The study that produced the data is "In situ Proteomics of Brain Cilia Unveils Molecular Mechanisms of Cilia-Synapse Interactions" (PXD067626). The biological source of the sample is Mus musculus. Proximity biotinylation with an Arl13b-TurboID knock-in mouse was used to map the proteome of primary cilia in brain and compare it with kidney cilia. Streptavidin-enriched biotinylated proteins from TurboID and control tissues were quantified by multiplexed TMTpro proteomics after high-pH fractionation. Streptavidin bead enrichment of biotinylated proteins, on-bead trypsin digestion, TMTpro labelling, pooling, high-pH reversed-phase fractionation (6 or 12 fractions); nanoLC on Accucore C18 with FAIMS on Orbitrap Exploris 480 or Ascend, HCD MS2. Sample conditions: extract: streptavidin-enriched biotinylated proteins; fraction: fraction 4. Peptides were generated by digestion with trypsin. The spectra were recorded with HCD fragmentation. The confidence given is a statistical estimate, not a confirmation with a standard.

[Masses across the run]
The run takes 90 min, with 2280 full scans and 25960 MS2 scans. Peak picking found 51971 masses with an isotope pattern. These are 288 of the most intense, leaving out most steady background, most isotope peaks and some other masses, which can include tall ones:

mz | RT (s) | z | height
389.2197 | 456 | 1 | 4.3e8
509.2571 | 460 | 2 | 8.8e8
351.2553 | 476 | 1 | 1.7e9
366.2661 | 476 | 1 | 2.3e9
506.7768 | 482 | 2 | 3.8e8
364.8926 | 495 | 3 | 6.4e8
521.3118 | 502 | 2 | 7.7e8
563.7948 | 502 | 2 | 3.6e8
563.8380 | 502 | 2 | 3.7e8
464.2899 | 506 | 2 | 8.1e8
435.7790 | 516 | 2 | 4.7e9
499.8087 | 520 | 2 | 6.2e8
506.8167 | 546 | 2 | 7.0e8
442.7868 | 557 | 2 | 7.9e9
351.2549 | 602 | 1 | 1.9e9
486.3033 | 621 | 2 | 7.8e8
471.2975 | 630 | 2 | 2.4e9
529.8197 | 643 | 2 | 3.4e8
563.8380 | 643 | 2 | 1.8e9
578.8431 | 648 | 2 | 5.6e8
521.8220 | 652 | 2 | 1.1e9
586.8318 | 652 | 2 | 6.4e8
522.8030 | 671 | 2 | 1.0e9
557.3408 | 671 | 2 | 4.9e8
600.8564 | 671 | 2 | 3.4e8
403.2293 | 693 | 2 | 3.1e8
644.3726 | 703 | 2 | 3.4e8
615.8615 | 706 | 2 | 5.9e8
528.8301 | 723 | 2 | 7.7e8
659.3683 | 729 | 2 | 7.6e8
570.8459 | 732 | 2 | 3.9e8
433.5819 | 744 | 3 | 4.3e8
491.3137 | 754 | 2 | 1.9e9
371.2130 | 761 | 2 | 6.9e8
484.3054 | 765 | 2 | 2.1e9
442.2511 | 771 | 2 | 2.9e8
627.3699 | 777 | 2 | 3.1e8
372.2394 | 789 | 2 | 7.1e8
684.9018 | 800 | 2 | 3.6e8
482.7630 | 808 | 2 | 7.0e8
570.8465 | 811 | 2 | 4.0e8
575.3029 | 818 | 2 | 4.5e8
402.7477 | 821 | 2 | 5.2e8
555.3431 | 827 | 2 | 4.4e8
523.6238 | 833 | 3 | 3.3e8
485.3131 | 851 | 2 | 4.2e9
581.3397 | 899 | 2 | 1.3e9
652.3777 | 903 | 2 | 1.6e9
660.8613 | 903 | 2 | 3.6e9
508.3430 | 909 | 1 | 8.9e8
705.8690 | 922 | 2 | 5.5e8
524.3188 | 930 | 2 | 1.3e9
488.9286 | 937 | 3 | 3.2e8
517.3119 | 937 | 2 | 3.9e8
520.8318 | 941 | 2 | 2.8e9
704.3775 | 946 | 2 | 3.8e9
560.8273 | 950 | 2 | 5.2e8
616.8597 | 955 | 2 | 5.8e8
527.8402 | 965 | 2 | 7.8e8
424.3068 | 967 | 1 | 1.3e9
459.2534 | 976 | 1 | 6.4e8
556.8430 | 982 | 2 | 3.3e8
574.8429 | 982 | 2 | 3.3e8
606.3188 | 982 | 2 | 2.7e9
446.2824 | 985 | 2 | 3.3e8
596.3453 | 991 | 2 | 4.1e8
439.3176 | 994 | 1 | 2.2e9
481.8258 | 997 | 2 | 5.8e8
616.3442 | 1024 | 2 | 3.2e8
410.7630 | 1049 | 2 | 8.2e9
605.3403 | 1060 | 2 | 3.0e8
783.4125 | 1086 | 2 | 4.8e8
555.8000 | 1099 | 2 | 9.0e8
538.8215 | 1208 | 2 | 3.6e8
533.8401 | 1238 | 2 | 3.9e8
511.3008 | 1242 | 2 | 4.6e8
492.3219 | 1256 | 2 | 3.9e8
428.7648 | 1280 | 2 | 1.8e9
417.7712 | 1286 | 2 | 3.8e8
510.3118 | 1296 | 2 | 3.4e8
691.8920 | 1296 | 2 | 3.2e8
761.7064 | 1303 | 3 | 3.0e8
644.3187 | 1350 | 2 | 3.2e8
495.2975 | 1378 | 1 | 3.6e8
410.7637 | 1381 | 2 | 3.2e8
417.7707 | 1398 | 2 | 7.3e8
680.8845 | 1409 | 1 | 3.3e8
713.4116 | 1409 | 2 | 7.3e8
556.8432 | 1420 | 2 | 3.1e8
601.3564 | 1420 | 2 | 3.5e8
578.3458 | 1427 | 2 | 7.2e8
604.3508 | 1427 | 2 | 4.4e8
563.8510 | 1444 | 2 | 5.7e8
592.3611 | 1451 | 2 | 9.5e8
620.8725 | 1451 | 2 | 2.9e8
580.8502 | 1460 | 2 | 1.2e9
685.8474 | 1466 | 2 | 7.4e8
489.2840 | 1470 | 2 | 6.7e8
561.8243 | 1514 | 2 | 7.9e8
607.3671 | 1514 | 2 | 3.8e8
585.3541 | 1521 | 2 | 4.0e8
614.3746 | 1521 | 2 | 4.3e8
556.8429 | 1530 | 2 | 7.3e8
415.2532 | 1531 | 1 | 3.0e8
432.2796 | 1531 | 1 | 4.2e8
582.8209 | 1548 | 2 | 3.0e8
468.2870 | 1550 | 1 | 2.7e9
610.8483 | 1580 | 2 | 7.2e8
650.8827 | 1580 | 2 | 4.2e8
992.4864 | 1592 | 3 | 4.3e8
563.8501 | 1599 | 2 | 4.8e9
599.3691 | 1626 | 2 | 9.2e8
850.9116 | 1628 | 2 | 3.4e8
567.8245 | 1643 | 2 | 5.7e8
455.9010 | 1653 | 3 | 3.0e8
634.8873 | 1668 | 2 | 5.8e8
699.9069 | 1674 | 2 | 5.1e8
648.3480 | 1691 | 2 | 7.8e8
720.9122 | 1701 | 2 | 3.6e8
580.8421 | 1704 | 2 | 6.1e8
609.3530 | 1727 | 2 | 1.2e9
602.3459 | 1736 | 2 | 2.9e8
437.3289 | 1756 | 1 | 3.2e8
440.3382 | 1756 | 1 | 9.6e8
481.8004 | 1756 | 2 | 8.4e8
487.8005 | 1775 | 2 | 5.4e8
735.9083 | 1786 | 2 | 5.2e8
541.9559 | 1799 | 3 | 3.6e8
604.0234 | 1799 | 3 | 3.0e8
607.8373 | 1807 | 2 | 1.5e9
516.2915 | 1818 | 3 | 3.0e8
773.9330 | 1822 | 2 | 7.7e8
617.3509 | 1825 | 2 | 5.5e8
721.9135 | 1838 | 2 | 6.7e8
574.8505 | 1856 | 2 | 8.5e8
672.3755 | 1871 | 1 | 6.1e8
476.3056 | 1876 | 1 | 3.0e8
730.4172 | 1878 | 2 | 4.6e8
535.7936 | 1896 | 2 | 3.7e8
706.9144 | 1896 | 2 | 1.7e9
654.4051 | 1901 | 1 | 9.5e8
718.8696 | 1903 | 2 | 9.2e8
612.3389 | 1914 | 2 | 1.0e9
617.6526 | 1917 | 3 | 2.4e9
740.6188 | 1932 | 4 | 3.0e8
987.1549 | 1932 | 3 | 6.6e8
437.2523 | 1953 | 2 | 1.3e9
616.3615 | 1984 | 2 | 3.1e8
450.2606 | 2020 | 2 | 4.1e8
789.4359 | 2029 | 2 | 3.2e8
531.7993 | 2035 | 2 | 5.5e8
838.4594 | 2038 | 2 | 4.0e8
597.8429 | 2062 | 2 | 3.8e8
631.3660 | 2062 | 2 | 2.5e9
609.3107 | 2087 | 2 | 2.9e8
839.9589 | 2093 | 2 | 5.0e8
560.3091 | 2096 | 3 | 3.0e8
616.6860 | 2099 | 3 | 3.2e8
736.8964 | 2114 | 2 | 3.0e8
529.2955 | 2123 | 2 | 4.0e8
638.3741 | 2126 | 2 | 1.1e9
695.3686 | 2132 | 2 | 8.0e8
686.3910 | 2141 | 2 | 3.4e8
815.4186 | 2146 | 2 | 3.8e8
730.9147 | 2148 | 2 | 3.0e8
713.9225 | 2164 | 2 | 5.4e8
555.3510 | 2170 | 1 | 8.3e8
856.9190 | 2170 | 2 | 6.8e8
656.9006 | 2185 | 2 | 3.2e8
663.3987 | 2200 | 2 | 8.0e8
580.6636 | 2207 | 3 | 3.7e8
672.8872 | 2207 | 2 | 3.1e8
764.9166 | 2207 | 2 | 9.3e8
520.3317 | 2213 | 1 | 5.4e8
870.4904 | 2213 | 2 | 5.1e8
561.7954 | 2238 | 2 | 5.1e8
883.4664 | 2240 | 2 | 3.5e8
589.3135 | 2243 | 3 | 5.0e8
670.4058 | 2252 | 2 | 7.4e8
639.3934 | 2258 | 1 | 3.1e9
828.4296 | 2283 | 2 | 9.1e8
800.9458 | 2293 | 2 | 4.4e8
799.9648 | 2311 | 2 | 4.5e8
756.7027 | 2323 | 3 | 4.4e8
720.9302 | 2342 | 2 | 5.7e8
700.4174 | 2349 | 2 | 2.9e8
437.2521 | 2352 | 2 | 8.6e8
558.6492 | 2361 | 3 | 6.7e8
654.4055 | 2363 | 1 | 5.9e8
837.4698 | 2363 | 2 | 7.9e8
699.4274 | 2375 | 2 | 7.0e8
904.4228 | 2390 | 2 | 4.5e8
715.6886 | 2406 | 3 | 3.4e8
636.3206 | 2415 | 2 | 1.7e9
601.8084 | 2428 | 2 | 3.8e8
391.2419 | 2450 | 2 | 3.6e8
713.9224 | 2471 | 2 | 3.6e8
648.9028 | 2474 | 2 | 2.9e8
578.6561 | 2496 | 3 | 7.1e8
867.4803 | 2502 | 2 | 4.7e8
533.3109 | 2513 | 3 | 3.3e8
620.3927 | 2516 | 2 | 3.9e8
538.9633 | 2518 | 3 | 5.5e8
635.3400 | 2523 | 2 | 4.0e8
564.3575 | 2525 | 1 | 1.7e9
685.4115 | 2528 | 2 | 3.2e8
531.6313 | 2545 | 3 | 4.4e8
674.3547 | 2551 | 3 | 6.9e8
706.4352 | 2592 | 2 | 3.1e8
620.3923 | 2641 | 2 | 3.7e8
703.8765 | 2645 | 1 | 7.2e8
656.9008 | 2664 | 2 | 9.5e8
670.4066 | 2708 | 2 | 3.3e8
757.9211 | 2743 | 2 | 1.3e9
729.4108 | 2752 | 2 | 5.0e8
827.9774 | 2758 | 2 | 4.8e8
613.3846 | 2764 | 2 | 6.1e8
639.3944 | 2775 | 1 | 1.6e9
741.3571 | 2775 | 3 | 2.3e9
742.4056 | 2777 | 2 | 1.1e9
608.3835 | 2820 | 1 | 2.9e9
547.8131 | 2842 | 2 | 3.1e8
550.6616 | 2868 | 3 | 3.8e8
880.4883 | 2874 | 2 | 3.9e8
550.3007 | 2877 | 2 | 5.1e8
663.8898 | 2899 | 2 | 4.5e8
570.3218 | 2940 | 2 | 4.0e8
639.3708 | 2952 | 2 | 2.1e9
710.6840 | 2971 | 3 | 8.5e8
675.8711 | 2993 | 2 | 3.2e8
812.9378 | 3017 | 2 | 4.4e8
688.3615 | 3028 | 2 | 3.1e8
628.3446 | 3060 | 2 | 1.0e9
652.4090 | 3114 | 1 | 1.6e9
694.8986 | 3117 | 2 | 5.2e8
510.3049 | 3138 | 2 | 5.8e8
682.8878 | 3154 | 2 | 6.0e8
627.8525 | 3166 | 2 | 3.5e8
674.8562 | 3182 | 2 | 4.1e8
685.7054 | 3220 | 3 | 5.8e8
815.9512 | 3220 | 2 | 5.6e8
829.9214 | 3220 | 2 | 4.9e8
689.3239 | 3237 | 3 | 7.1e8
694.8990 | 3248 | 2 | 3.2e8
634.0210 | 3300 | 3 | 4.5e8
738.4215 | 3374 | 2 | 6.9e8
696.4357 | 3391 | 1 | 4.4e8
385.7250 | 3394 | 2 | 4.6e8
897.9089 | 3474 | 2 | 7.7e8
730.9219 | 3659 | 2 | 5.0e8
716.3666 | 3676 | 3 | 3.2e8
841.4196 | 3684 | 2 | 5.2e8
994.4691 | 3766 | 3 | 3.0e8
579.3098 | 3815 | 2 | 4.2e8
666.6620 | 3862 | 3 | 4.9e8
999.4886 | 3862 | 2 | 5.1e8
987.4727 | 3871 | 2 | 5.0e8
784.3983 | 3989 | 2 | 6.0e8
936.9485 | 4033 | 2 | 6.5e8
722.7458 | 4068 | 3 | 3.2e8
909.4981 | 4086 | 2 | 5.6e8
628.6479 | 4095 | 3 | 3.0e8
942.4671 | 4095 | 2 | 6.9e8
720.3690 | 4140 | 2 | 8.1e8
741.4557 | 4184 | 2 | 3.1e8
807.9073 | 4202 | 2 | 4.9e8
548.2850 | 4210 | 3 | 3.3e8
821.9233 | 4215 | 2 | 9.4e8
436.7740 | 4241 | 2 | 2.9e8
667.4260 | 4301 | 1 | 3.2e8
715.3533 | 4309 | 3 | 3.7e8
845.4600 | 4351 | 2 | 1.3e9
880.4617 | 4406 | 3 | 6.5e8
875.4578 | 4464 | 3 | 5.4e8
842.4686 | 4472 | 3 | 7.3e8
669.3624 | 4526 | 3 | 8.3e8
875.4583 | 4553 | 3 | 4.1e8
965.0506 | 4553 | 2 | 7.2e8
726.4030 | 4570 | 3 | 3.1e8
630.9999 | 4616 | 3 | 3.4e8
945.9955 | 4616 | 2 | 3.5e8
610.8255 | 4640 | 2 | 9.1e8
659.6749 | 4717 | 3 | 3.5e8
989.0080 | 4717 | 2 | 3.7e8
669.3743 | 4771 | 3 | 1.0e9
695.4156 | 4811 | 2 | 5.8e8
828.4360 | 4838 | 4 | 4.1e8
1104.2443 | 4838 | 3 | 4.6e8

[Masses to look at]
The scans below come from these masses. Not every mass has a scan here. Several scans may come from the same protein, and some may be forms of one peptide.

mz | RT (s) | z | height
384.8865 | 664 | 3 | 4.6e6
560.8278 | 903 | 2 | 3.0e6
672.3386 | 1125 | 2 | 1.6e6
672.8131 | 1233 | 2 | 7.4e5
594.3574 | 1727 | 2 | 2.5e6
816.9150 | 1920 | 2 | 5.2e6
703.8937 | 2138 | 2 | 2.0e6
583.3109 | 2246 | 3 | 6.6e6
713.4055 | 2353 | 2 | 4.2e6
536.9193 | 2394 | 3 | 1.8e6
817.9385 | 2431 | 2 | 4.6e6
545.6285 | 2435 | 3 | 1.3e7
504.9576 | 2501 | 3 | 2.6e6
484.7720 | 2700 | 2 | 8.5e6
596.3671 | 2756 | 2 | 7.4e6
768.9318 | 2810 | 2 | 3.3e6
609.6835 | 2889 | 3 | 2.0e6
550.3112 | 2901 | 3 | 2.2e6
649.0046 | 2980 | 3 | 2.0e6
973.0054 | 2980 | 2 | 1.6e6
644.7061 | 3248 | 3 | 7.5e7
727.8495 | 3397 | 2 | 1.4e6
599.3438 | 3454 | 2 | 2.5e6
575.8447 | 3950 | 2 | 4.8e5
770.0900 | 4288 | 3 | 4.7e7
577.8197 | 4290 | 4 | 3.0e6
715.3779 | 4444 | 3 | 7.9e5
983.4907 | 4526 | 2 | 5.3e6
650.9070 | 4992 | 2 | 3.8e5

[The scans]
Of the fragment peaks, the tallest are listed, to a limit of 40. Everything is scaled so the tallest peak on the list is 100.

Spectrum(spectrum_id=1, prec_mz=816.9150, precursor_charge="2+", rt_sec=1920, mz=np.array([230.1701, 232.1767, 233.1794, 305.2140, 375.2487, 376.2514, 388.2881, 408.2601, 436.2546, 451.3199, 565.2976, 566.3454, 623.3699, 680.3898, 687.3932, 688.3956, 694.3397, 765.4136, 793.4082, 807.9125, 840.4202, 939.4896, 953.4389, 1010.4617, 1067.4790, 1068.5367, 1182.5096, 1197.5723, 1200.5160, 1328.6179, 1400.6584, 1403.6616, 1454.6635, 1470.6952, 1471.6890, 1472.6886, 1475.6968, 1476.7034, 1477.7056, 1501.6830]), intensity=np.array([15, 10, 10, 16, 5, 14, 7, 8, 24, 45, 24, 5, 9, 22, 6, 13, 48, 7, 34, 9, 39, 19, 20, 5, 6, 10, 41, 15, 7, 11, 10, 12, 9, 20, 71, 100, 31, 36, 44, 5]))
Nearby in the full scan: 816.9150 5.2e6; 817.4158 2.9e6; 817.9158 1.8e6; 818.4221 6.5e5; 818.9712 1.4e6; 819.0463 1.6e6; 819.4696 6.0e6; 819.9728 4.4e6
What each peak is:
- tag ion, 305.2140
- a1, 408.2601
- b1, 436.2546
- y1, 451.3199
- b2, 565.2976
- y2, 566.3454
- y3, 623.3699
- y4, 680.3898
- b3, 694.3397
- a4, 765.4136
- b4, 793.4082
- precursor-H2O^2+, 807.9125
- y5, 840.4202
- y6, 939.4896
- b5, 953.4389
- b6, 1010.4617
- b7, 1067.4790
- y7, 1068.5367
- b8, 1182.5096
- y8, 1197.5723
Proposed peptide: [TMTpro]-MEEVC[Carbamidomethyl]GGDK[TMTpro] (prob. 99%)

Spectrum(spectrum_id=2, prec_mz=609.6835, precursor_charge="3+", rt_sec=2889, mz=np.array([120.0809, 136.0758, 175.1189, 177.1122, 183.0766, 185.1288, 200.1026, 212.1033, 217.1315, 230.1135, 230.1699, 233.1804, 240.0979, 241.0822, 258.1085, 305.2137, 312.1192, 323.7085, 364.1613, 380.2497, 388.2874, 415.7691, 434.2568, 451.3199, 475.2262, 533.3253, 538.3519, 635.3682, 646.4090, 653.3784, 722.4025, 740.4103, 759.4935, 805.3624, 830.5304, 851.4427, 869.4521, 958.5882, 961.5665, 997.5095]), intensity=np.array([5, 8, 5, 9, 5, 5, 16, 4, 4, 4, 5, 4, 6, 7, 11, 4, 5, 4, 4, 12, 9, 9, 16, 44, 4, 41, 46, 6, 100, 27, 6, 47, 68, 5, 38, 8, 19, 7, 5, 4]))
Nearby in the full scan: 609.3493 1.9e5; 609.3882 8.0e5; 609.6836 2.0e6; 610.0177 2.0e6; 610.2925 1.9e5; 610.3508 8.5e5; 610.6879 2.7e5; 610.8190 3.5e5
What each peak is:
- int(LA), 185.1288
- int(AQ), 200.1026
- int(QE-CO), 230.1135
- int(QE-H2O), 240.0979
- int(QE), 258.1085
- tag ion, 305.2137
- b1, 434.2568
- y1, 451.3199
- b2, 533.3253
- y2, 538.3519
- y3-H2O, 635.3682
- b3, 646.4090
- y3, 653.3784
- y4-H2O, 722.4025
- y4, 740.4103
- b4, 759.4935
- b5, 830.5304
- y5-H2O, 851.4427
- y5, 869.4521
- b6, 958.5882
- y6, 997.5095
Proposed peptide: [TMTpro]-EVILAQESDSK[TMTpro] (prob. 99%)

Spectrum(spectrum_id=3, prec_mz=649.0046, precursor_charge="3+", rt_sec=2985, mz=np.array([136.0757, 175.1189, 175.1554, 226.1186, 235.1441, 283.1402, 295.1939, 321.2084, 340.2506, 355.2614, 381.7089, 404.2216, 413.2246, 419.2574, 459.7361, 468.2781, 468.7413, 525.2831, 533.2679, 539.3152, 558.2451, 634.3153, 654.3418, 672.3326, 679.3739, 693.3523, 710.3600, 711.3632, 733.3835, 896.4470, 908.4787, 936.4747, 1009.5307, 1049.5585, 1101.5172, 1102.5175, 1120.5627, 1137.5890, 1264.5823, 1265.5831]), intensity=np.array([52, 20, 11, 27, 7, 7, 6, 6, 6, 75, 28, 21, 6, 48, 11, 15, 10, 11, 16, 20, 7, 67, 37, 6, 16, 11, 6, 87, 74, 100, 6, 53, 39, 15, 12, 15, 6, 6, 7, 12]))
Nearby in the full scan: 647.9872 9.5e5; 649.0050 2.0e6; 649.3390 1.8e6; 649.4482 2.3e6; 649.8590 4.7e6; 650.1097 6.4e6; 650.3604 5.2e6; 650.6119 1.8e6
What each peak is:
- imm(Y), 136.0757
- y1, 175.1189
- int(PQ), 226.1186
- int(GPQ), 283.1402
- y3, 404.2216
- b1, 468.2781
- y4, 533.2679
- b2, 539.3152
- y5, 634.3153
- b3, 654.3418
- b4-H2O, 693.3523
- b4, 711.3632
- y6, 733.3835
- y7, 896.4470
- a6, 908.4787
- b6, 936.4747
- y8, 1009.5307
- b7, 1049.5585
- y9-NH3, 1120.5627
- y9, 1137.5890
Proposed peptide: [TMTpro]-YADGPQLYVTEQTR (prob. 99%)

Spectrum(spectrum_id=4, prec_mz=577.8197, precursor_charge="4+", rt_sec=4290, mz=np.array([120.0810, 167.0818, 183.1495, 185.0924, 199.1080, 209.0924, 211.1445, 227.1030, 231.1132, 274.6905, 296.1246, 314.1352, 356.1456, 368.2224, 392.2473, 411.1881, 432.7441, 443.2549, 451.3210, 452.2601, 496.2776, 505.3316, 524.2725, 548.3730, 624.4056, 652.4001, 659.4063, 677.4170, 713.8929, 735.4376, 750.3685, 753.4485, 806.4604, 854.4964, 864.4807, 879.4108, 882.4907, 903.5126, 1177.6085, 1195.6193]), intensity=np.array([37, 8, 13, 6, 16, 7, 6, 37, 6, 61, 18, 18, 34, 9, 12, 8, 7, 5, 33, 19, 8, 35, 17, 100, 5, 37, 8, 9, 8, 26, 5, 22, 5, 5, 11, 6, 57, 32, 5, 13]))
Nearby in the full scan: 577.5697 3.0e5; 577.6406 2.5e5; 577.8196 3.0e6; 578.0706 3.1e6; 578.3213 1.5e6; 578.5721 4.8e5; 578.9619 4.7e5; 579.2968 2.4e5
What each peak is:
- imm(F), 120.0810
- int(PS-H2O), 167.0818
- int(PL-CO), 183.1495
- int(PS), 185.0924
- int(EP-CO), 199.1080
- int(EP-H2O), 209.0924
- int(PL), 211.1445
- int(EP), 227.1030
- y2^2+, 274.6905
- int(EPS-H2O), 296.1246
- int(EPS), 314.1352
- int(PEE), 356.1456
- b1, 392.2473
- int(PSEP), 411.1881
- y5-H2O^2+, 443.2549
- y1, 451.3210
- y5^2+, 452.2601
- b2, 505.3316
- int(PSEPL), 524.2725
- y2, 548.3730
- a3, 624.4056
- b3, 652.4001
- y3-H2O, 659.4063
- y3, 677.4170
- y10^2+, 713.8929
- b4-H2O, 735.4376
- b4, 753.4485
- y4, 806.4604
- a5, 854.4964
- b5-H2O, 864.4807
- b5, 882.4907
- y5, 903.5126
- b8-H2O, 1177.6085
- b8, 1195.6193
Proposed peptide: [TMTpro]-SLFTEPSEPLPEEPK[TMTpro] (prob. 99%)

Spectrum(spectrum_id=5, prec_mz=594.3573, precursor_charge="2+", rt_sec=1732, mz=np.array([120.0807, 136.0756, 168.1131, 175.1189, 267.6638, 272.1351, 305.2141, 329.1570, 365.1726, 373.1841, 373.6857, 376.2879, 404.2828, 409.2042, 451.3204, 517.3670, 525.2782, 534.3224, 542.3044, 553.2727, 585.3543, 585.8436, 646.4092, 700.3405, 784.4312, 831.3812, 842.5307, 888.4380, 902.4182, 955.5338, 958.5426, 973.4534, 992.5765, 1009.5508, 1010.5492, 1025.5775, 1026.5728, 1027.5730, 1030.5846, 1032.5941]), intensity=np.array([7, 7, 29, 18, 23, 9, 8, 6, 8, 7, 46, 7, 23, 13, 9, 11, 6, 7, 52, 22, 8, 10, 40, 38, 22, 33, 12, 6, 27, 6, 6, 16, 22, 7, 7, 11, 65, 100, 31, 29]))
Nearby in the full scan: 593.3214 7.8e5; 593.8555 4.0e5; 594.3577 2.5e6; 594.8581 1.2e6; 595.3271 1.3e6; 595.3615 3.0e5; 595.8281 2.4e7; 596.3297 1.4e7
What each peak is:
- y1, 175.1189
- y2-NH3, 272.1351
- tag ion, 305.2141
- y3-NH3, 329.1570
- a1, 376.2879
- b1, 404.2828
- b2, 517.3670
- y5-NH3, 525.2782
- y5, 542.3044
- precursor-H2O^2+, 585.3543
- precursor-NH3^2+, 585.8436
- b3, 646.4092
- y7, 784.4312
- b5, 842.5307
Proposed peptide: [TMTpro]-VIEPVGNR (prob. 99%)

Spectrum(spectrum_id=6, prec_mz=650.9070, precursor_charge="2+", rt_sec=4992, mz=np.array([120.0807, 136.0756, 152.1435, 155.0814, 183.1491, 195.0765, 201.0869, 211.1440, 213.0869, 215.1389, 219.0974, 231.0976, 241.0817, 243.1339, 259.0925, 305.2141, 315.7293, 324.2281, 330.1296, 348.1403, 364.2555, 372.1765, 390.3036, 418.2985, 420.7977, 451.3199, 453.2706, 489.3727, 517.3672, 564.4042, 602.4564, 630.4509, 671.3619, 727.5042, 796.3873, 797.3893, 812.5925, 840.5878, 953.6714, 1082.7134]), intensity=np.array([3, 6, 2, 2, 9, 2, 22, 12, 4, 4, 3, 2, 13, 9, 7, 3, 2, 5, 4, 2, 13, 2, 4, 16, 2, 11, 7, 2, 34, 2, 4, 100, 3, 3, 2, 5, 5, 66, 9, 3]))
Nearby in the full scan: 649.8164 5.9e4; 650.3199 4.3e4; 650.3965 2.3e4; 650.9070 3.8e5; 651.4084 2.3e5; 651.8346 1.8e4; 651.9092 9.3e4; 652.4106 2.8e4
What each peak is:
- int(IP-CO), 183.1491
- y2-H2O, 201.0869
- int(IP), 211.1440
- int(IE-CO), 215.1389
- y2, 219.0974
- int(EE-CO), 231.0976
- int(EE-H2O), 241.0817
- int(IE), 243.1339
- int(EE), 259.0925
- tag ion, 305.2141
- int(IPL), 324.2281
- y3-H2O, 330.1296
- y3, 348.1403
- int(IEE), 372.1765
- a1, 390.3036
- b1, 418.2985
- int(PLIE), 453.2706
- a2, 489.3727
- b2, 517.3672
- a3, 602.4564
- b3, 630.4509
- y6, 671.3619
- b4, 727.5042
- a5, 812.5925
- b5, 840.5878
- b6, 953.6714
- b7, 1082.7134
Proposed peptide: [TMTpro]-IVIPLIEEA (prob. 99%)

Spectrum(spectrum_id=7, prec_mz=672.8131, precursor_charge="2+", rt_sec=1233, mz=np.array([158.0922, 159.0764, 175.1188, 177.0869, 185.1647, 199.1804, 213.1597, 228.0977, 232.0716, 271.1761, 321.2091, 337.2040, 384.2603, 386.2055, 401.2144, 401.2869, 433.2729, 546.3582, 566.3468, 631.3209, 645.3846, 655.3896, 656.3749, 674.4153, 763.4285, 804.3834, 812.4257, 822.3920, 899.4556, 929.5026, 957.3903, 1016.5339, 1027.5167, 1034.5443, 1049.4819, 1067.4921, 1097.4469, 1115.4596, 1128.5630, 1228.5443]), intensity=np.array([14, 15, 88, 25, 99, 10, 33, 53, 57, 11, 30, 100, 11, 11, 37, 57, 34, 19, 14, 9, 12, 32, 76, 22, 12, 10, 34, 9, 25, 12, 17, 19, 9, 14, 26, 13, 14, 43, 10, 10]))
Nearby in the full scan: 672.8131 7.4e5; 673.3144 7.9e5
What each peak is: none made
Proposed peptide: not identified

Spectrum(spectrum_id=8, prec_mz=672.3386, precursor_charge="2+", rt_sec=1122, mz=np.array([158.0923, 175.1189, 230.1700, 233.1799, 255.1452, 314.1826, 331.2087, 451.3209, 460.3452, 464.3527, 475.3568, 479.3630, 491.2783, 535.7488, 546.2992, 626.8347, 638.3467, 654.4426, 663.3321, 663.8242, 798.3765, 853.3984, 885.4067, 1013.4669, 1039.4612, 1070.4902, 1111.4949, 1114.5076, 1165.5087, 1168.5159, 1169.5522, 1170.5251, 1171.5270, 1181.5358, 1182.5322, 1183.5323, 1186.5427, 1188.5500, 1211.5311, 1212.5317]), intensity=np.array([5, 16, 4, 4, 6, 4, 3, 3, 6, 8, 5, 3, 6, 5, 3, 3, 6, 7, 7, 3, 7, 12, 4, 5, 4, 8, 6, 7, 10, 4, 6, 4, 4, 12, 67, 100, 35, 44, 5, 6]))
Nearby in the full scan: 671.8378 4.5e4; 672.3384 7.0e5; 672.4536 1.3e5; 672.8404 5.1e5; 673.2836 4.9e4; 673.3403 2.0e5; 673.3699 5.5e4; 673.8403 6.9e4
What each peak is:
- y1-NH3, 158.0923
- y1, 175.1189
- y3-NH3, 314.1826
- y3, 331.2087
- b2, 491.2783
- y5, 546.2992
- b3, 638.3467
- precursor-H2O^2+, 663.3321
- precursor-NH3^2+, 663.8242
- b4, 798.3765
- y7, 853.3984
- b5, 885.4067
- b6, 1013.4669
- b7, 1070.4902
- b8, 1169.5522
Proposed peptide: [TMTpro]-GEFC[Carbamidomethyl]SQGVR (prob. 99%)

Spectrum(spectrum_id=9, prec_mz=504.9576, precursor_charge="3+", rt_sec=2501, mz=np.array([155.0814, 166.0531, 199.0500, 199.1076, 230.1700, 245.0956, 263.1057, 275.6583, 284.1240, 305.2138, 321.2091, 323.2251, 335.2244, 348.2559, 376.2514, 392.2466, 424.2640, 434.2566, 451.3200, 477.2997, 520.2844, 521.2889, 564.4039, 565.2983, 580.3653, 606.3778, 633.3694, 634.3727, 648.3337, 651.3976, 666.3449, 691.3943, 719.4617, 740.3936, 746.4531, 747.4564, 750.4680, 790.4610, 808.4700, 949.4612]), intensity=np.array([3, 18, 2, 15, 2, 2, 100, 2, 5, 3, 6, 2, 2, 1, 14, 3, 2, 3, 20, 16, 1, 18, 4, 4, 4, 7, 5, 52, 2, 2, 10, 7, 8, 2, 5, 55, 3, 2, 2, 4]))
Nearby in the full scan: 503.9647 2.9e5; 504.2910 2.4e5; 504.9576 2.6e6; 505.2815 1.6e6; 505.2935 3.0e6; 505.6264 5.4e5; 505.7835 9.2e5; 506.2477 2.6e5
What each peak is:
- tag ion, 305.2138
- y5^2+, 424.2640
- b1, 434.2566
- y1, 451.3200
- y2, 564.4039
- b2, 565.2983
- b3-H2O, 648.3337
- b3, 666.3449
- y4, 750.4680
- b6, 949.4612
Proposed peptide: [TMTpro]-EMTPGEIK[TMTpro] (prob. 90%)

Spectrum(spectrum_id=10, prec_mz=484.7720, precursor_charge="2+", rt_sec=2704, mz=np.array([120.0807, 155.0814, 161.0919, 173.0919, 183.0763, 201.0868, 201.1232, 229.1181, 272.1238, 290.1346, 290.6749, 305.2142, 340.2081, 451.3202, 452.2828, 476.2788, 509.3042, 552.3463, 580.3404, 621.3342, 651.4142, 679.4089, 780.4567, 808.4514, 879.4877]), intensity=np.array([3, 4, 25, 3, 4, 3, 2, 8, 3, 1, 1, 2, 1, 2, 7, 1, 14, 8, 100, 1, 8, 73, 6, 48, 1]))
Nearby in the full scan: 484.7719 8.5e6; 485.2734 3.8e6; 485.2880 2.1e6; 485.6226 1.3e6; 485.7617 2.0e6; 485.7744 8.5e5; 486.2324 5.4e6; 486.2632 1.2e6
What each peak is:
- imm(F), 120.0807
- y2, 161.0919
- int(EA-CO), 173.0919
- int(EA-H2O), 183.0763
- int(EA), 201.0868
- int(VE-CO), 201.1232
- int(VE), 229.1181
- y3-H2O, 272.1238
- y3, 290.1346
- tag ion, 305.2142
- b1, 452.2828
- b2, 509.3042
- a3, 552.3463
- b3, 580.3404
- a4, 651.4142
- b4, 679.4089
- a5, 780.4567
- b5, 808.4514
- b6, 879.4877
Proposed peptide: [TMTpro]-FGAVEAA (prob. 99%)

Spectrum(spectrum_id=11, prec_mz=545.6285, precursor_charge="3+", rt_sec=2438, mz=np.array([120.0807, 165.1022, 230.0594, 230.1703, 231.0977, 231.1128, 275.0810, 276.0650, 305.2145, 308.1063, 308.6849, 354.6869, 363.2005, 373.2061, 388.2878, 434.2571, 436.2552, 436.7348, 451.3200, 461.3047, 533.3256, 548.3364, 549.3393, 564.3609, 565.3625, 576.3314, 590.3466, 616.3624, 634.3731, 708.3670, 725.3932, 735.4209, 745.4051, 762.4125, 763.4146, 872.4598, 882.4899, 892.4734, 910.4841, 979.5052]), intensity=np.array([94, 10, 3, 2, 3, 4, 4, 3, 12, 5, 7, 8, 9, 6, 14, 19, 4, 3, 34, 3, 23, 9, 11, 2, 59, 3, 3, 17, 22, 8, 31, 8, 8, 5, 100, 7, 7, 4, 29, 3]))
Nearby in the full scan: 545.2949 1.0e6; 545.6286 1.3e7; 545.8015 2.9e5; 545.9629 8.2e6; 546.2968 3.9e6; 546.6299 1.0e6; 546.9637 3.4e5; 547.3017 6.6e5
What each peak is:
- imm(F), 120.0807
- int(TE), 231.0977
- int(C[Carbamidomethyl]N), 275.0810
- tag ion, 305.2145
- int(FC[Carbamidomethyl]), 308.1063
- y3-NH3^2+, 354.6869
- y3^2+, 363.2005
- b1, 434.2571
- y4^2+, 436.7348
- y1, 451.3200
- b2, 533.3256
- y2-NH3, 548.3364
- y2, 565.3625
- b3-H2O, 616.3624
- b3, 634.3731
- y3-NH3, 708.3670
- y3, 725.3932
- a4, 735.4209
- b4-H2O, 745.4051
- b4, 763.4146
- y4, 872.4598
- a5, 882.4899
- b5-H2O, 892.4734
- b5, 910.4841
Proposed peptide: [TMTpro]-EVTEFC[Carbamidomethyl]NK[TMTpro] (prob. 99%)

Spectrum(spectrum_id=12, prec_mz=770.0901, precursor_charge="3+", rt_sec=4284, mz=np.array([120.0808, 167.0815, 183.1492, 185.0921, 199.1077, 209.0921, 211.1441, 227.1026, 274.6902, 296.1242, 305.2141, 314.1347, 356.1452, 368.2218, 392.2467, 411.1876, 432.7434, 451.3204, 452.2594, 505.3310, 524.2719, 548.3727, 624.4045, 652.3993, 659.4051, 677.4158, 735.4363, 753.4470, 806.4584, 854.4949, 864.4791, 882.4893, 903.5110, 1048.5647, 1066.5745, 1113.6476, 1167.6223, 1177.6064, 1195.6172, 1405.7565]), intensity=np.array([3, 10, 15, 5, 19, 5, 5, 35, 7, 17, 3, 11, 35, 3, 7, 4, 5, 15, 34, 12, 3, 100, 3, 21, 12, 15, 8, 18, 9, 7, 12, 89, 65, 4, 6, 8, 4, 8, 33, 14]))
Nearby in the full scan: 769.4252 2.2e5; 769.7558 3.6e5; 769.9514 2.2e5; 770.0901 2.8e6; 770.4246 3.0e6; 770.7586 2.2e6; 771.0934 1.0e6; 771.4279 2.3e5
The same neutral mass as scan 4, at another charge and at about the same time. The peaks in common include scan 4's b8, y1, y2, y2^2+, y3, y4, y5 and y5^2+.
What each peak is:
- imm(F), 120.0808
- int(PS-H2O), 167.0815
- int(PL-CO), 183.1492
- int(PS), 185.0921
- int(EP-CO), 199.1077
- int(EP-H2O), 209.0921
- int(PL), 211.1441
- int(EP), 227.1026
- y2^2+, 274.6902
- int(EPS-H2O), 296.1242
- tag ion, 305.2141
- int(EPS), 314.1347
- int(PEE), 356.1452
- b1, 392.2467
- int(PSEP), 411.1876
- y1, 451.3204
- y5^2+, 452.2594
- b2, 505.3310
- int(PSEPL), 524.2719
- y2, 548.3727
- a3, 624.4045
- b3, 652.3993
- y3-H2O, 659.4051
- y3, 677.4158
- b4-H2O, 735.4363
- b4, 753.4470
- y4, 806.4584
- a5, 854.4949
- b5-H2O, 864.4791
- b5, 882.4893
- y5, 903.5110
- b7-H2O, 1048.5647
- b7, 1066.5745
- y7, 1113.6476
- a8, 1167.6223
- b8-H2O, 1177.6064
- b8, 1195.6172
- b10, 1405.7565
Proposed peptide: [TMTpro]-SLFTEPSEPLPEEPK[TMTpro] (prob. 99%)

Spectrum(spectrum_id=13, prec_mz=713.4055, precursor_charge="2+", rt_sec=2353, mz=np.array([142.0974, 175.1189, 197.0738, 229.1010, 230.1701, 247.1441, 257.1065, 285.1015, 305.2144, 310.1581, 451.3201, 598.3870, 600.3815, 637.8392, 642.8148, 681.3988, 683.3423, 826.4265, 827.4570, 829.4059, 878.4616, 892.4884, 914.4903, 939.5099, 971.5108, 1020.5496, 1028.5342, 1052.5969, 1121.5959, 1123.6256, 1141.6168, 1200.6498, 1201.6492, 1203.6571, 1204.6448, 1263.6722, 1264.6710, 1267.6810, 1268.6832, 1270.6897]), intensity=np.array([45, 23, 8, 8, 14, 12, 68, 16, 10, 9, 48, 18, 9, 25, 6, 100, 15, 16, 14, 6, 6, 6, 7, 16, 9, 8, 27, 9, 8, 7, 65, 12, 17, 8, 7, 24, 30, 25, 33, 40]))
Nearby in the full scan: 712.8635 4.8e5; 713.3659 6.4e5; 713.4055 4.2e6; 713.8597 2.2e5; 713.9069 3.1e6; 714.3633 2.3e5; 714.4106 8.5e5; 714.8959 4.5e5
What each peak is:
- y1, 175.1189
- tag ion, 305.2144
- y5, 600.3815
- b4, 826.4265
- y7, 892.4884
- b5, 939.5099
- y8, 1020.5496
- b6, 1052.5969
- b7, 1123.6256
Proposed peptide: [TMTpro]-TQYELIAQR (prob. 90%)

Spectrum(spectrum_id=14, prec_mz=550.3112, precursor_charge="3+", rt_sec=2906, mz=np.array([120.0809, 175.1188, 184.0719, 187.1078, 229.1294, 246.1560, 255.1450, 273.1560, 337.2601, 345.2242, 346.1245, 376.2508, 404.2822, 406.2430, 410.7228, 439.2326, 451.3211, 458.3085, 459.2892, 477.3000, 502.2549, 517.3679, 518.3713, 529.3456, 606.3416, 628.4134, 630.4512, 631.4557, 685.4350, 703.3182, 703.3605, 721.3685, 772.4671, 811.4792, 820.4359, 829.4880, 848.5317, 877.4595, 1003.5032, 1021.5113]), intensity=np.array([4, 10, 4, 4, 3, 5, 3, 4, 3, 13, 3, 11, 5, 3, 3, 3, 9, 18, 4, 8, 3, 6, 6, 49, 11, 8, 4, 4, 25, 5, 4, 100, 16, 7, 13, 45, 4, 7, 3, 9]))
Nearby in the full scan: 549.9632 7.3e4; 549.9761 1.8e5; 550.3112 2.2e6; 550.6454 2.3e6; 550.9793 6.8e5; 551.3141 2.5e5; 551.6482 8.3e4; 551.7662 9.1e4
What each peak is:
- y1, 175.1188
- y2-NH3, 229.1294
- y2, 246.1560
- y3, 345.2242
- int(TED), 346.1245
- b1, 376.2508
- y9-H2O^2+, 406.2430
- y4, 458.3085
- b2-H2O, 459.2892
- b2, 477.3000
- y5, 529.3456
- b3, 606.3416
- y6, 628.4134
- y7, 685.4350
- b4-H2O, 703.3605
- b4, 721.3685
- y8, 772.4671
- y9-H2O, 811.4792
- b5, 820.4359
- y9, 829.4880
- b6, 877.4595
- b8-H2O, 1003.5032
- b8, 1021.5113
Proposed peptide: [TMTpro]-ATEDVGSGVALVAR (prob. 99%)

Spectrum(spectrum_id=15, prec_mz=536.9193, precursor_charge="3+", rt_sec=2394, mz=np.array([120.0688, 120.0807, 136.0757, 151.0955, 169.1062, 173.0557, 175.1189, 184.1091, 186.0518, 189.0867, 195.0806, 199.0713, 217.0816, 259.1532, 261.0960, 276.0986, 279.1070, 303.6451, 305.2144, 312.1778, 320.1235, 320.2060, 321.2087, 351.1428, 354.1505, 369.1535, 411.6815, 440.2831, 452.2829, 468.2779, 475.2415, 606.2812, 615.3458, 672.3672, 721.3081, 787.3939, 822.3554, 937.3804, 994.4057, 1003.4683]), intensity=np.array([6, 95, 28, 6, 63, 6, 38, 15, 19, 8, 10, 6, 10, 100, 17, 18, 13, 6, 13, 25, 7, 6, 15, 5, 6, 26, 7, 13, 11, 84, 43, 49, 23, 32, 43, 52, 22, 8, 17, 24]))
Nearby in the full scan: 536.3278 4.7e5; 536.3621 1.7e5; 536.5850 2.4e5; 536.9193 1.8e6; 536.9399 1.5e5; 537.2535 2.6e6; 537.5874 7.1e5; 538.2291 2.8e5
What each peak is:
- imm(F), 120.0807
- imm(Y), 136.0757
- int(GD), 173.0557
- y1, 175.1189
- int(DT-CO), 189.0867
- int(DT-H2O), 199.0713
- int(DT), 217.0816
- y4^2+, 303.6451
- tag ion, 305.2144
- y2, 312.1778
- int(FGD), 320.1235
- y6^2+, 411.6815
- a1, 440.2831
- b1, 468.2779
- y3, 475.2415
- y4, 606.2812
- b2, 615.3458
- b3, 672.3672
- y5, 721.3081
- b4, 787.3939
- y6, 822.3554
- y7, 937.3804
- y8, 994.4057
- b6, 1003.4683
Proposed peptide: [TMTpro]-YFGDTDMYHR (prob. 99%)

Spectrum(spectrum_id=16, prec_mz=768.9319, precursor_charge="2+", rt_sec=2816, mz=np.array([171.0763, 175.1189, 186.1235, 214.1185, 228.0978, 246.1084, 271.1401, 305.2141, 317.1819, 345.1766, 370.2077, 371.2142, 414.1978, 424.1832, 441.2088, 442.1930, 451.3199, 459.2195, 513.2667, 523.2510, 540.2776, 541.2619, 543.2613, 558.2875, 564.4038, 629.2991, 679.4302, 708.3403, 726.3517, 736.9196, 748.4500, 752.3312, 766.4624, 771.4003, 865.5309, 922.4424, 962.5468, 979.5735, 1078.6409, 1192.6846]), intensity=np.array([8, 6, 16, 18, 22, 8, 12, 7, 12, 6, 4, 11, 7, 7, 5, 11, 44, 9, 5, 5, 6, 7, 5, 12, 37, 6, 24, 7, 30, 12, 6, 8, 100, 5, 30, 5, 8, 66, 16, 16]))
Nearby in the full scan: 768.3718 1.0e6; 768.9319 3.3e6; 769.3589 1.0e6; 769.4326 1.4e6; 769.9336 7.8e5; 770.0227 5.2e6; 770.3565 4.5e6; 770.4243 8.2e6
What each peak is:
- b2-H2O, 171.0763
- int(VN-CO), 186.1235
- int(VN), 214.1185
- b3-H2O, 228.0978
- b3, 246.1084
- int(GVN), 271.1401
- tag ion, 305.2141
- a4, 317.1819
- b4, 345.1766
- int(GVNV), 370.2077
- b5-H2O, 441.2088
- b5-NH3, 442.1930
- y1, 451.3199
- b5, 459.2195
- b6-H2O, 540.2776
- b6-NH3, 541.2619
- b6, 558.2875
- y2, 564.4038
- y3, 679.4302
- y4-H2O, 748.4500
- y4, 766.4624
- b8, 771.4003
- y5, 865.5309
- y6-NH3, 962.5468
- y6, 979.5735
- y7, 1078.6409
- y8, 1192.6846
Proposed peptide: STGVNVNVSDLK[TMTpro] (prob. 99%)

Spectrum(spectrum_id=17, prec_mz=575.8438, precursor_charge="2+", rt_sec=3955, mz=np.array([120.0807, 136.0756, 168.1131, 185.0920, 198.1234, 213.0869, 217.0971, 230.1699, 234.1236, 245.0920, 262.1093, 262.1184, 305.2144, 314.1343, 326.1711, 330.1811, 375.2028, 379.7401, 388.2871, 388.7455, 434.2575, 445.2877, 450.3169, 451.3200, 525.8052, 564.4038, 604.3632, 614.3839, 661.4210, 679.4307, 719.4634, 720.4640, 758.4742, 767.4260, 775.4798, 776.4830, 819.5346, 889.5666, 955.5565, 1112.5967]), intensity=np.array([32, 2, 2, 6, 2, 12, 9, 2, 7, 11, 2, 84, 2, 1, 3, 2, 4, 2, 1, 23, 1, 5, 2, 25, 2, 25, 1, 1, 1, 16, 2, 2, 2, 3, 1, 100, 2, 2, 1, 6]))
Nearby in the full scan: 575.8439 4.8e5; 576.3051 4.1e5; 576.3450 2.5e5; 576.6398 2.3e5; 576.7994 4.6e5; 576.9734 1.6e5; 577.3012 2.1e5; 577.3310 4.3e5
What each peak is:
- imm(F), 120.0807
- int(PD-CO), 185.0920
- int(PD), 213.0869
- a2, 234.1236
- b2-NH3, 245.0920
- b2, 262.1184
- tag ion, 305.2144
- int(IPD), 326.1711
- b3, 375.2028
- y4-H2O^2+, 379.7401
- y4^2+, 388.7455
- y5^2+, 445.2877
- y1, 451.3200
- y2, 564.4038
- y3-H2O, 661.4210
- y3, 679.4307
- y4-H2O, 758.4742
- y4, 776.4830
- y5, 889.5666
Proposed peptide: FNIPDLK[TMTpro] (prob. 99%)

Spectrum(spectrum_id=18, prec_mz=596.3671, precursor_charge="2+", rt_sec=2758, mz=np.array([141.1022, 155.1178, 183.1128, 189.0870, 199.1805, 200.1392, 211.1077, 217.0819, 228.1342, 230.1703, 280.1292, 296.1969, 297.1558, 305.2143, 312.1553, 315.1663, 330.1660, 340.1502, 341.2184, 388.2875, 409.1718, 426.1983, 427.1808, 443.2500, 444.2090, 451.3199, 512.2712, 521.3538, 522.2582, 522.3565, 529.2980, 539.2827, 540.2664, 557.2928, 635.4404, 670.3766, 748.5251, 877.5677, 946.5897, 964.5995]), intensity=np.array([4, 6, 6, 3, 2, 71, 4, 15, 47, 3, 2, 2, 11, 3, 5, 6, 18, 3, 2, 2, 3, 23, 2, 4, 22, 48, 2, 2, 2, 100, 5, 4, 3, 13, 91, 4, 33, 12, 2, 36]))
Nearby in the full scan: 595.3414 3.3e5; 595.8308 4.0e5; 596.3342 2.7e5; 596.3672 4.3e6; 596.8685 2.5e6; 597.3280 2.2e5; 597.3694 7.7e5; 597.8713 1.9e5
What each peak is:
- int(SE-CO), 189.0870
- a2, 200.1392
- b2-NH3, 211.1077
- int(SE), 217.0819
- b2, 228.1342
- b3-H2O, 297.1558
- tag ion, 305.2143
- int(ISE-H2O), 312.1553
- b3, 315.1663
- int(ISE), 330.1660
- b4-H2O, 426.1983
- b4-NH3, 427.1808
- int(ISEI), 443.2500
- b4, 444.2090
- y1, 451.3199
- y2, 522.3565
- a5, 529.2980
- b5-H2O, 539.2827
- b5-NH3, 540.2664
- b5, 557.2928
- y3, 635.4404
- b6, 670.3766
- y4, 748.5251
- y5, 877.5677
- y6-H2O, 946.5897
- y6, 964.5995
Proposed peptide: NISEIIAK[TMTpro] (prob. 99%)

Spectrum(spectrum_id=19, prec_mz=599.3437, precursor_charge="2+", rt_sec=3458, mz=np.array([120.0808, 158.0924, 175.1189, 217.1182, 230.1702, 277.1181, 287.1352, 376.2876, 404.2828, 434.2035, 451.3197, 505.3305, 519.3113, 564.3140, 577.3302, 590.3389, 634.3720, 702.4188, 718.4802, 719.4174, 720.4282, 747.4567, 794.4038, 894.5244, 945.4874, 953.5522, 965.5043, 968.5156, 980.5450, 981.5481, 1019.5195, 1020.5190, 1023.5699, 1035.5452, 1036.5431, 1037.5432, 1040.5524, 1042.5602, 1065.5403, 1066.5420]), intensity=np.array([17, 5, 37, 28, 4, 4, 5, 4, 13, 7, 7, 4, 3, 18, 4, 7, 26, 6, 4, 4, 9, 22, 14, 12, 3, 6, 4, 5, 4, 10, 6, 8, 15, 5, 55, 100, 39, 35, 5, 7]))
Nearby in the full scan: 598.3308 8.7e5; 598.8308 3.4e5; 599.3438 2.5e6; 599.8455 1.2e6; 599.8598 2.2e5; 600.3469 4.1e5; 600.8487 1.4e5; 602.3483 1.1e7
What each peak is:
- imm(F), 120.0808
- y1-NH3, 158.0924
- y1, 175.1189
- y2-NH3, 287.1352
- a1, 376.2876
- b1, 404.2828
- y3-NH3, 434.2035
- b2, 505.3305
- y4, 564.3140
- precursor-H2O^2+, 590.3389
- b3, 634.3720
- b4, 747.4567
- y6, 794.4038
- b5, 894.5244
- b6, 1023.5699
Proposed peptide: [TMTpro]-VTEIFER (prob. 99%)

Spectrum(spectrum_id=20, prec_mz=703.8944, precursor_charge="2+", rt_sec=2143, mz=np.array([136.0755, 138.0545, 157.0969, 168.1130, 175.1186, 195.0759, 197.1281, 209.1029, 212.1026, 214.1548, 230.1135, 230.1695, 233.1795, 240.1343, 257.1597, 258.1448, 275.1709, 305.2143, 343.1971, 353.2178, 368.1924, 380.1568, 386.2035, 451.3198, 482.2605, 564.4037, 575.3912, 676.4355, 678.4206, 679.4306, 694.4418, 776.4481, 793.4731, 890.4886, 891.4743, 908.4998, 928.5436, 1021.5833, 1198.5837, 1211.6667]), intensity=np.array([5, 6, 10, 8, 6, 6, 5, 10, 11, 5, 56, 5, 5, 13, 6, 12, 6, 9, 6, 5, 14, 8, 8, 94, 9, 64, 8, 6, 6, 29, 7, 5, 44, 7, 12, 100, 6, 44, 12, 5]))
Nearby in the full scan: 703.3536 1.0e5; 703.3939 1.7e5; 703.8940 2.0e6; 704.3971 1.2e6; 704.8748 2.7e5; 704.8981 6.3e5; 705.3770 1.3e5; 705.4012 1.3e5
What each peak is:
- b2, 157.0969
- int(TQ-H2O), 212.1026
- int(TQ), 230.1135
- b3-H2O, 240.1343
- b3, 258.1448
- tag ion, 305.2143
- int(TQI), 343.1971
- b4-H2O, 368.1924
- b4, 386.2035
- y1, 451.3198
- b5-NH3, 482.2605
- y2, 564.4037
- y3, 679.4306
- y4-NH3, 776.4481
- y4, 793.4731
- y5-H2O, 890.4886
- y5-NH3, 891.4743
- y5, 908.4998
- y6, 1021.5833
Proposed peptide: GVTQIDNDLK[TMTpro] (prob. 99%)

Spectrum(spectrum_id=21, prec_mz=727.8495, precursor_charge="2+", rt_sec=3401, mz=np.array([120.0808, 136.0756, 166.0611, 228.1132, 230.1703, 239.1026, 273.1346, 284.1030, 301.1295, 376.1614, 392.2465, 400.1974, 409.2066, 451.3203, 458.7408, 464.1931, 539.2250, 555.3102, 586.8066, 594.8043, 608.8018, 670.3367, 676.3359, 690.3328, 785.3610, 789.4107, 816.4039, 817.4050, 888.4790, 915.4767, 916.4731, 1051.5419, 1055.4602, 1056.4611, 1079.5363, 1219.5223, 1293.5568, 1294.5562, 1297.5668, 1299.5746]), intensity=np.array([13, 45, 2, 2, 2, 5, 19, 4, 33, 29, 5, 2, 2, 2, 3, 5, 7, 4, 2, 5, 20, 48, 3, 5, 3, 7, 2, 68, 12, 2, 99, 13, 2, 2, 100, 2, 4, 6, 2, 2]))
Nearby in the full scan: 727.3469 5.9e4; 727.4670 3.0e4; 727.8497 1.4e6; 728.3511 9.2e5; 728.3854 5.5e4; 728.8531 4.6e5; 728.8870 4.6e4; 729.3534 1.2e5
What each peak is:
- imm(F), 120.0808
- imm(Y), 136.0756
- y2, 239.1026
- int(YH-CO), 273.1346
- int(YH), 301.1295
- y3, 376.1614
- b1, 392.2465
- int(VYH), 400.1974
- int(YHY), 464.1931
- y4, 539.2250
- b2, 555.3102
- b7^2+, 608.8018
- b3, 670.3367
- b8^2+, 690.3328
- y6, 785.3610
- a4, 789.4107
- b4, 817.4050
- a5, 888.4790
- b5, 916.4731
- a6, 1051.5419
- b6, 1079.5363
Proposed peptide: [TMTpro]-SYDFVYHYG (prob. 99%)

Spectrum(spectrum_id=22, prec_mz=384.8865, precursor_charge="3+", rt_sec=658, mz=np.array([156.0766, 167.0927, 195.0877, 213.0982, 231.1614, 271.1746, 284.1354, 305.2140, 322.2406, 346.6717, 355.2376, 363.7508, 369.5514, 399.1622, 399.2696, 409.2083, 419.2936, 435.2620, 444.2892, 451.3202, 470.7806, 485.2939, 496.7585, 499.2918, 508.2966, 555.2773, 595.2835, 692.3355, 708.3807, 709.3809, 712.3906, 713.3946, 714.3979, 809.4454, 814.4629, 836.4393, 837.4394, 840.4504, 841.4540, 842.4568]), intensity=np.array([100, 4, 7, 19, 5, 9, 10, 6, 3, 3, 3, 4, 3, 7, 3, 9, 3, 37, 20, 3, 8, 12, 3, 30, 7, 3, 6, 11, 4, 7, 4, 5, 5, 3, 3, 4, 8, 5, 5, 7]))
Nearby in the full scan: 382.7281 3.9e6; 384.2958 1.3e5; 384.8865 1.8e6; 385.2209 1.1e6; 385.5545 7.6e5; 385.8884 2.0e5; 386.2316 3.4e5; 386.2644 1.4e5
What each peak is:
- y1, 156.0766
- y2-H2O, 195.0877
- y2, 213.0982
- b1^2+, 231.1614
- b2-NH3^2+, 271.1746
- y3, 284.1354
- tag ion, 305.2140
- y7^2+, 346.6717
- y4, 399.1622
- int(PPVD), 409.2083
- b5^2+, 435.2620
- b6^2+, 470.7806
- b7^2+, 499.2918
- y6, 595.2835
- y7, 692.3355
Proposed peptide: [TMTpro]-RPPVDAGH (prob. 99%)

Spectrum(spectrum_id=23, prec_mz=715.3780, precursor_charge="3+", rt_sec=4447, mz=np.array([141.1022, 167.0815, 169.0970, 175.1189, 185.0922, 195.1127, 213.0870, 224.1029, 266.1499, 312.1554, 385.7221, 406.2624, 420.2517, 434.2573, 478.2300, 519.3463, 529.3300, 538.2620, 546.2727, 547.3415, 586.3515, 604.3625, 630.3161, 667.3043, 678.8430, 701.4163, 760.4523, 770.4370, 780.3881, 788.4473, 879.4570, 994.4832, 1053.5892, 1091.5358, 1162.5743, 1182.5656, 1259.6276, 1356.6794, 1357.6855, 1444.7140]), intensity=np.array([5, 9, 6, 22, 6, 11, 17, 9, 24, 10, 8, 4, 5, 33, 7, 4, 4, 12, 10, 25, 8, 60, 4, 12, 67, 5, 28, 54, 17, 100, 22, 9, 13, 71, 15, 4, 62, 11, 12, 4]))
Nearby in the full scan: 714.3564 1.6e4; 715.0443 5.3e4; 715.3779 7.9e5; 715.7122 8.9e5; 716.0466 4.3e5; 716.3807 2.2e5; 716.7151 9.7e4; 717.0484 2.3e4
What each peak is:
- int(PA-CO), 141.1022
- int(PS-H2O), 167.0815
- int(PA), 169.0970
- y1, 175.1189
- int(PS), 185.0922
- int(PP), 195.1127
- int(PD), 213.0870
- int(PPA), 266.1499
- int(PDV), 312.1554
- a1, 406.2624
- b1, 434.2573
- int(PPAPD), 478.2300
- a2, 519.3463
- b2-H2O, 529.3300
- y4, 538.2620
- y9^2+, 546.2727
- b2, 547.3415
- b3-H2O, 586.3515
- b3, 604.3625
- y11^2+, 630.3161
- y5, 667.3043
- y12^2+, 678.8430
- b4, 701.4163
- a5, 760.4523
- b5-H2O, 770.4370
- y6, 780.3881
- b5, 788.4473
- y7, 879.4570
- y8, 994.4832
- b8, 1053.5892
- y9, 1091.5358
- y10, 1162.5743
- y11, 1259.6276
- y12, 1356.6794
- y12 isotope, 1357.6855
Proposed peptide: [TMTpro]-ELGPSPPAPDVLEFTDR (prob. 99%)

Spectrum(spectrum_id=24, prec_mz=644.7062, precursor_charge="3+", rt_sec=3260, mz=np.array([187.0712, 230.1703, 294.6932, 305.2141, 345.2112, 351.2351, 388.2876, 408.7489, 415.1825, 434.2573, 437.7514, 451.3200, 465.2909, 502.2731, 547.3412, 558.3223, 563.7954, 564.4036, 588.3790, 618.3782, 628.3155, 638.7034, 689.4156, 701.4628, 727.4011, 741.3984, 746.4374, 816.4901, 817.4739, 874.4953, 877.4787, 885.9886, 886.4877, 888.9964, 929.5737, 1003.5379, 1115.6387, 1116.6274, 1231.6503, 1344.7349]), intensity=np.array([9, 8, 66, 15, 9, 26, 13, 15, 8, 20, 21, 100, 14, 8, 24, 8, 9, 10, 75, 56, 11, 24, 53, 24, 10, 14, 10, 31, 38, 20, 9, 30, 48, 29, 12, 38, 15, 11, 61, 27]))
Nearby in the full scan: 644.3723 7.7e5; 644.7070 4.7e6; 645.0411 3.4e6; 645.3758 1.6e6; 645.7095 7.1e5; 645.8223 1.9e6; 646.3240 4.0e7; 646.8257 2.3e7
What each peak is:
- int(GE), 187.0712
- y2^2+, 294.6932
- tag ion, 305.2141
- y3^2+, 351.2351
- y4^2+, 408.7489
- int(GELD), 415.1825
- b1, 434.2573
- y1, 451.3200
- y5^2+, 465.2909
- b2, 547.3412
- y7^2+, 558.3223
- y2, 588.3790
- b3, 618.3782
- precursor-H2O^3+, 638.7034
- b4, 689.4156
- y3, 701.4628
- b11^2+, 741.3984
- y4, 816.4901
- b5, 817.4739
- b6, 874.4953
- y5, 929.5737
- b7, 1003.5379
- y7, 1115.6387
- b8, 1116.6274
- b9, 1231.6503
- b10, 1344.7349
Proposed peptide: [TMTpro]-ELAAQGELDLHK[TMTpro] (prob. 99%)

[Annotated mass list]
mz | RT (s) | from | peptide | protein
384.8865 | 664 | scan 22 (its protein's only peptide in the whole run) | [TMTpro]-RPPVDAGH | Smim13 (rests on one peptide)
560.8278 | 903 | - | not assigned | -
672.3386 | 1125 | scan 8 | [TMTpro]-GEFC[Carbamidomethyl]SQGVR | Vps51
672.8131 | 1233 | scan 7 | not assigned | -
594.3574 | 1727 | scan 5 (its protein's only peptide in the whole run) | [TMTpro]-VIEPVGNR | Pik3ca (rests on one peptide)
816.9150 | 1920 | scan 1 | [TMTpro]-MEEVC[Carbamidomethyl]GGDK[TMTpro] | Atl1
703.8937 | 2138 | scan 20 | GVTQIDNDLK[TMTpro] | Atp6v1c1
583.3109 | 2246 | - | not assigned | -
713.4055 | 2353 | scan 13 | [TMTpro]-TQYELIAQR | -
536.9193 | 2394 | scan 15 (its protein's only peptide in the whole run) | [TMTpro]-YFGDTDMYHR | Dnajb12 (rests on one peptide)
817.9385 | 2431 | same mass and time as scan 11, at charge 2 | [TMTpro]-EVTEFC[Carbamidomethyl]NK[TMTpro] | Ptges2
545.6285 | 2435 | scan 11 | [TMTpro]-EVTEFC[Carbamidomethyl]NK[TMTpro] | Ptges2
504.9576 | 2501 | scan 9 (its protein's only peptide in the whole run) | [TMTpro]-EMTPGEIK[TMTpro] | Phka1 (rests on one peptide)
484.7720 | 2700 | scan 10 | [TMTpro]-FGAVEAA | Ptges2
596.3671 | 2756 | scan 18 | NISEIIAK[TMTpro] | Atp6v1c1
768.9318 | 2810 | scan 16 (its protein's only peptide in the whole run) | STGVNVNVSDLK[TMTpro] | Gdpd1 (rests on one peptide)
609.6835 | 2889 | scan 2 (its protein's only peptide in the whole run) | [TMTpro]-EVILAQESDSK[TMTpro] | Tbc1d23 (rests on one peptide)
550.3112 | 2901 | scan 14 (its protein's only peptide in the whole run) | [TMTpro]-ATEDVGSGVALVAR | Amdhd2 (rests on one peptide)
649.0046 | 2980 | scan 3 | [TMTpro]-YADGPQLYVTEQTR | Elmo2
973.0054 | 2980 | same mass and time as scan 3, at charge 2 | [TMTpro]-YADGPQLYVTEQTR | Elmo2
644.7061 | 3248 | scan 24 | [TMTpro]-ELAAQGELDLHK[TMTpro] | Pde1a
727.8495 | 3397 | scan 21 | [TMTpro]-SYDFVYHYG | Elmo2
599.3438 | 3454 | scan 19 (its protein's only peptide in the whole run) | [TMTpro]-VTEIFER | Tbc1d22a (rests on one peptide)
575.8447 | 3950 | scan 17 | FNIPDLK[TMTpro] | Atp6v1c1
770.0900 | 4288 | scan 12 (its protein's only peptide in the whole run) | [TMTpro]-SLFTEPSEPLPEEPK[TMTpro] | Slc30a3 (rests on one peptide)
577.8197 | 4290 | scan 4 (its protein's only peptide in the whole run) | [TMTpro]-SLFTEPSEPLPEEPK[TMTpro] | Slc30a3 (rests on one peptide)
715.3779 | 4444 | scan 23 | [TMTpro]-ELGPSPPAPDVLEFTDR | Vps51
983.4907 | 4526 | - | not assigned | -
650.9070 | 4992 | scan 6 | [TMTpro]-IVIPLIEEA | Pde1a

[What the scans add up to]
- Scans 3 and 21: 2 peptides of Engulfment and cell motility protein 2 (Elmo2, Q8BHL5). These scans cover residues 53-66 and 724-732 of its 732 residues.
- Scans 6 and 24: 2 peptides of Dual specificity calcium/calmodulin-dependent 3',5'-cyclic nucleotide phosphodiesterase 1A (Pde1a, Q61481). These scans cover residues 439-447 and 517-528 of its 545 residues.
- Scans 8 and 23: 2 peptides of Vacuolar protein sorting-associated protein 51 homolog (Vps51, Q3UVL4). These scans cover residues 290-306 and 482-490 of its 782 residues.
- Scans 10 and 11: 2 peptides of Prostaglandin E synthase 2 (Ptges2, Q8BWM0). These scans cover residues 200-207 and 269-275 of its 384 residues.
- Scans 17, 18 and 20: 3 peptides of V-type proton ATPase subunit C 1 (Atp6v1c1, Q9Z1G3). These scans cover residues 38-44 and 120-137 of its 382 residues.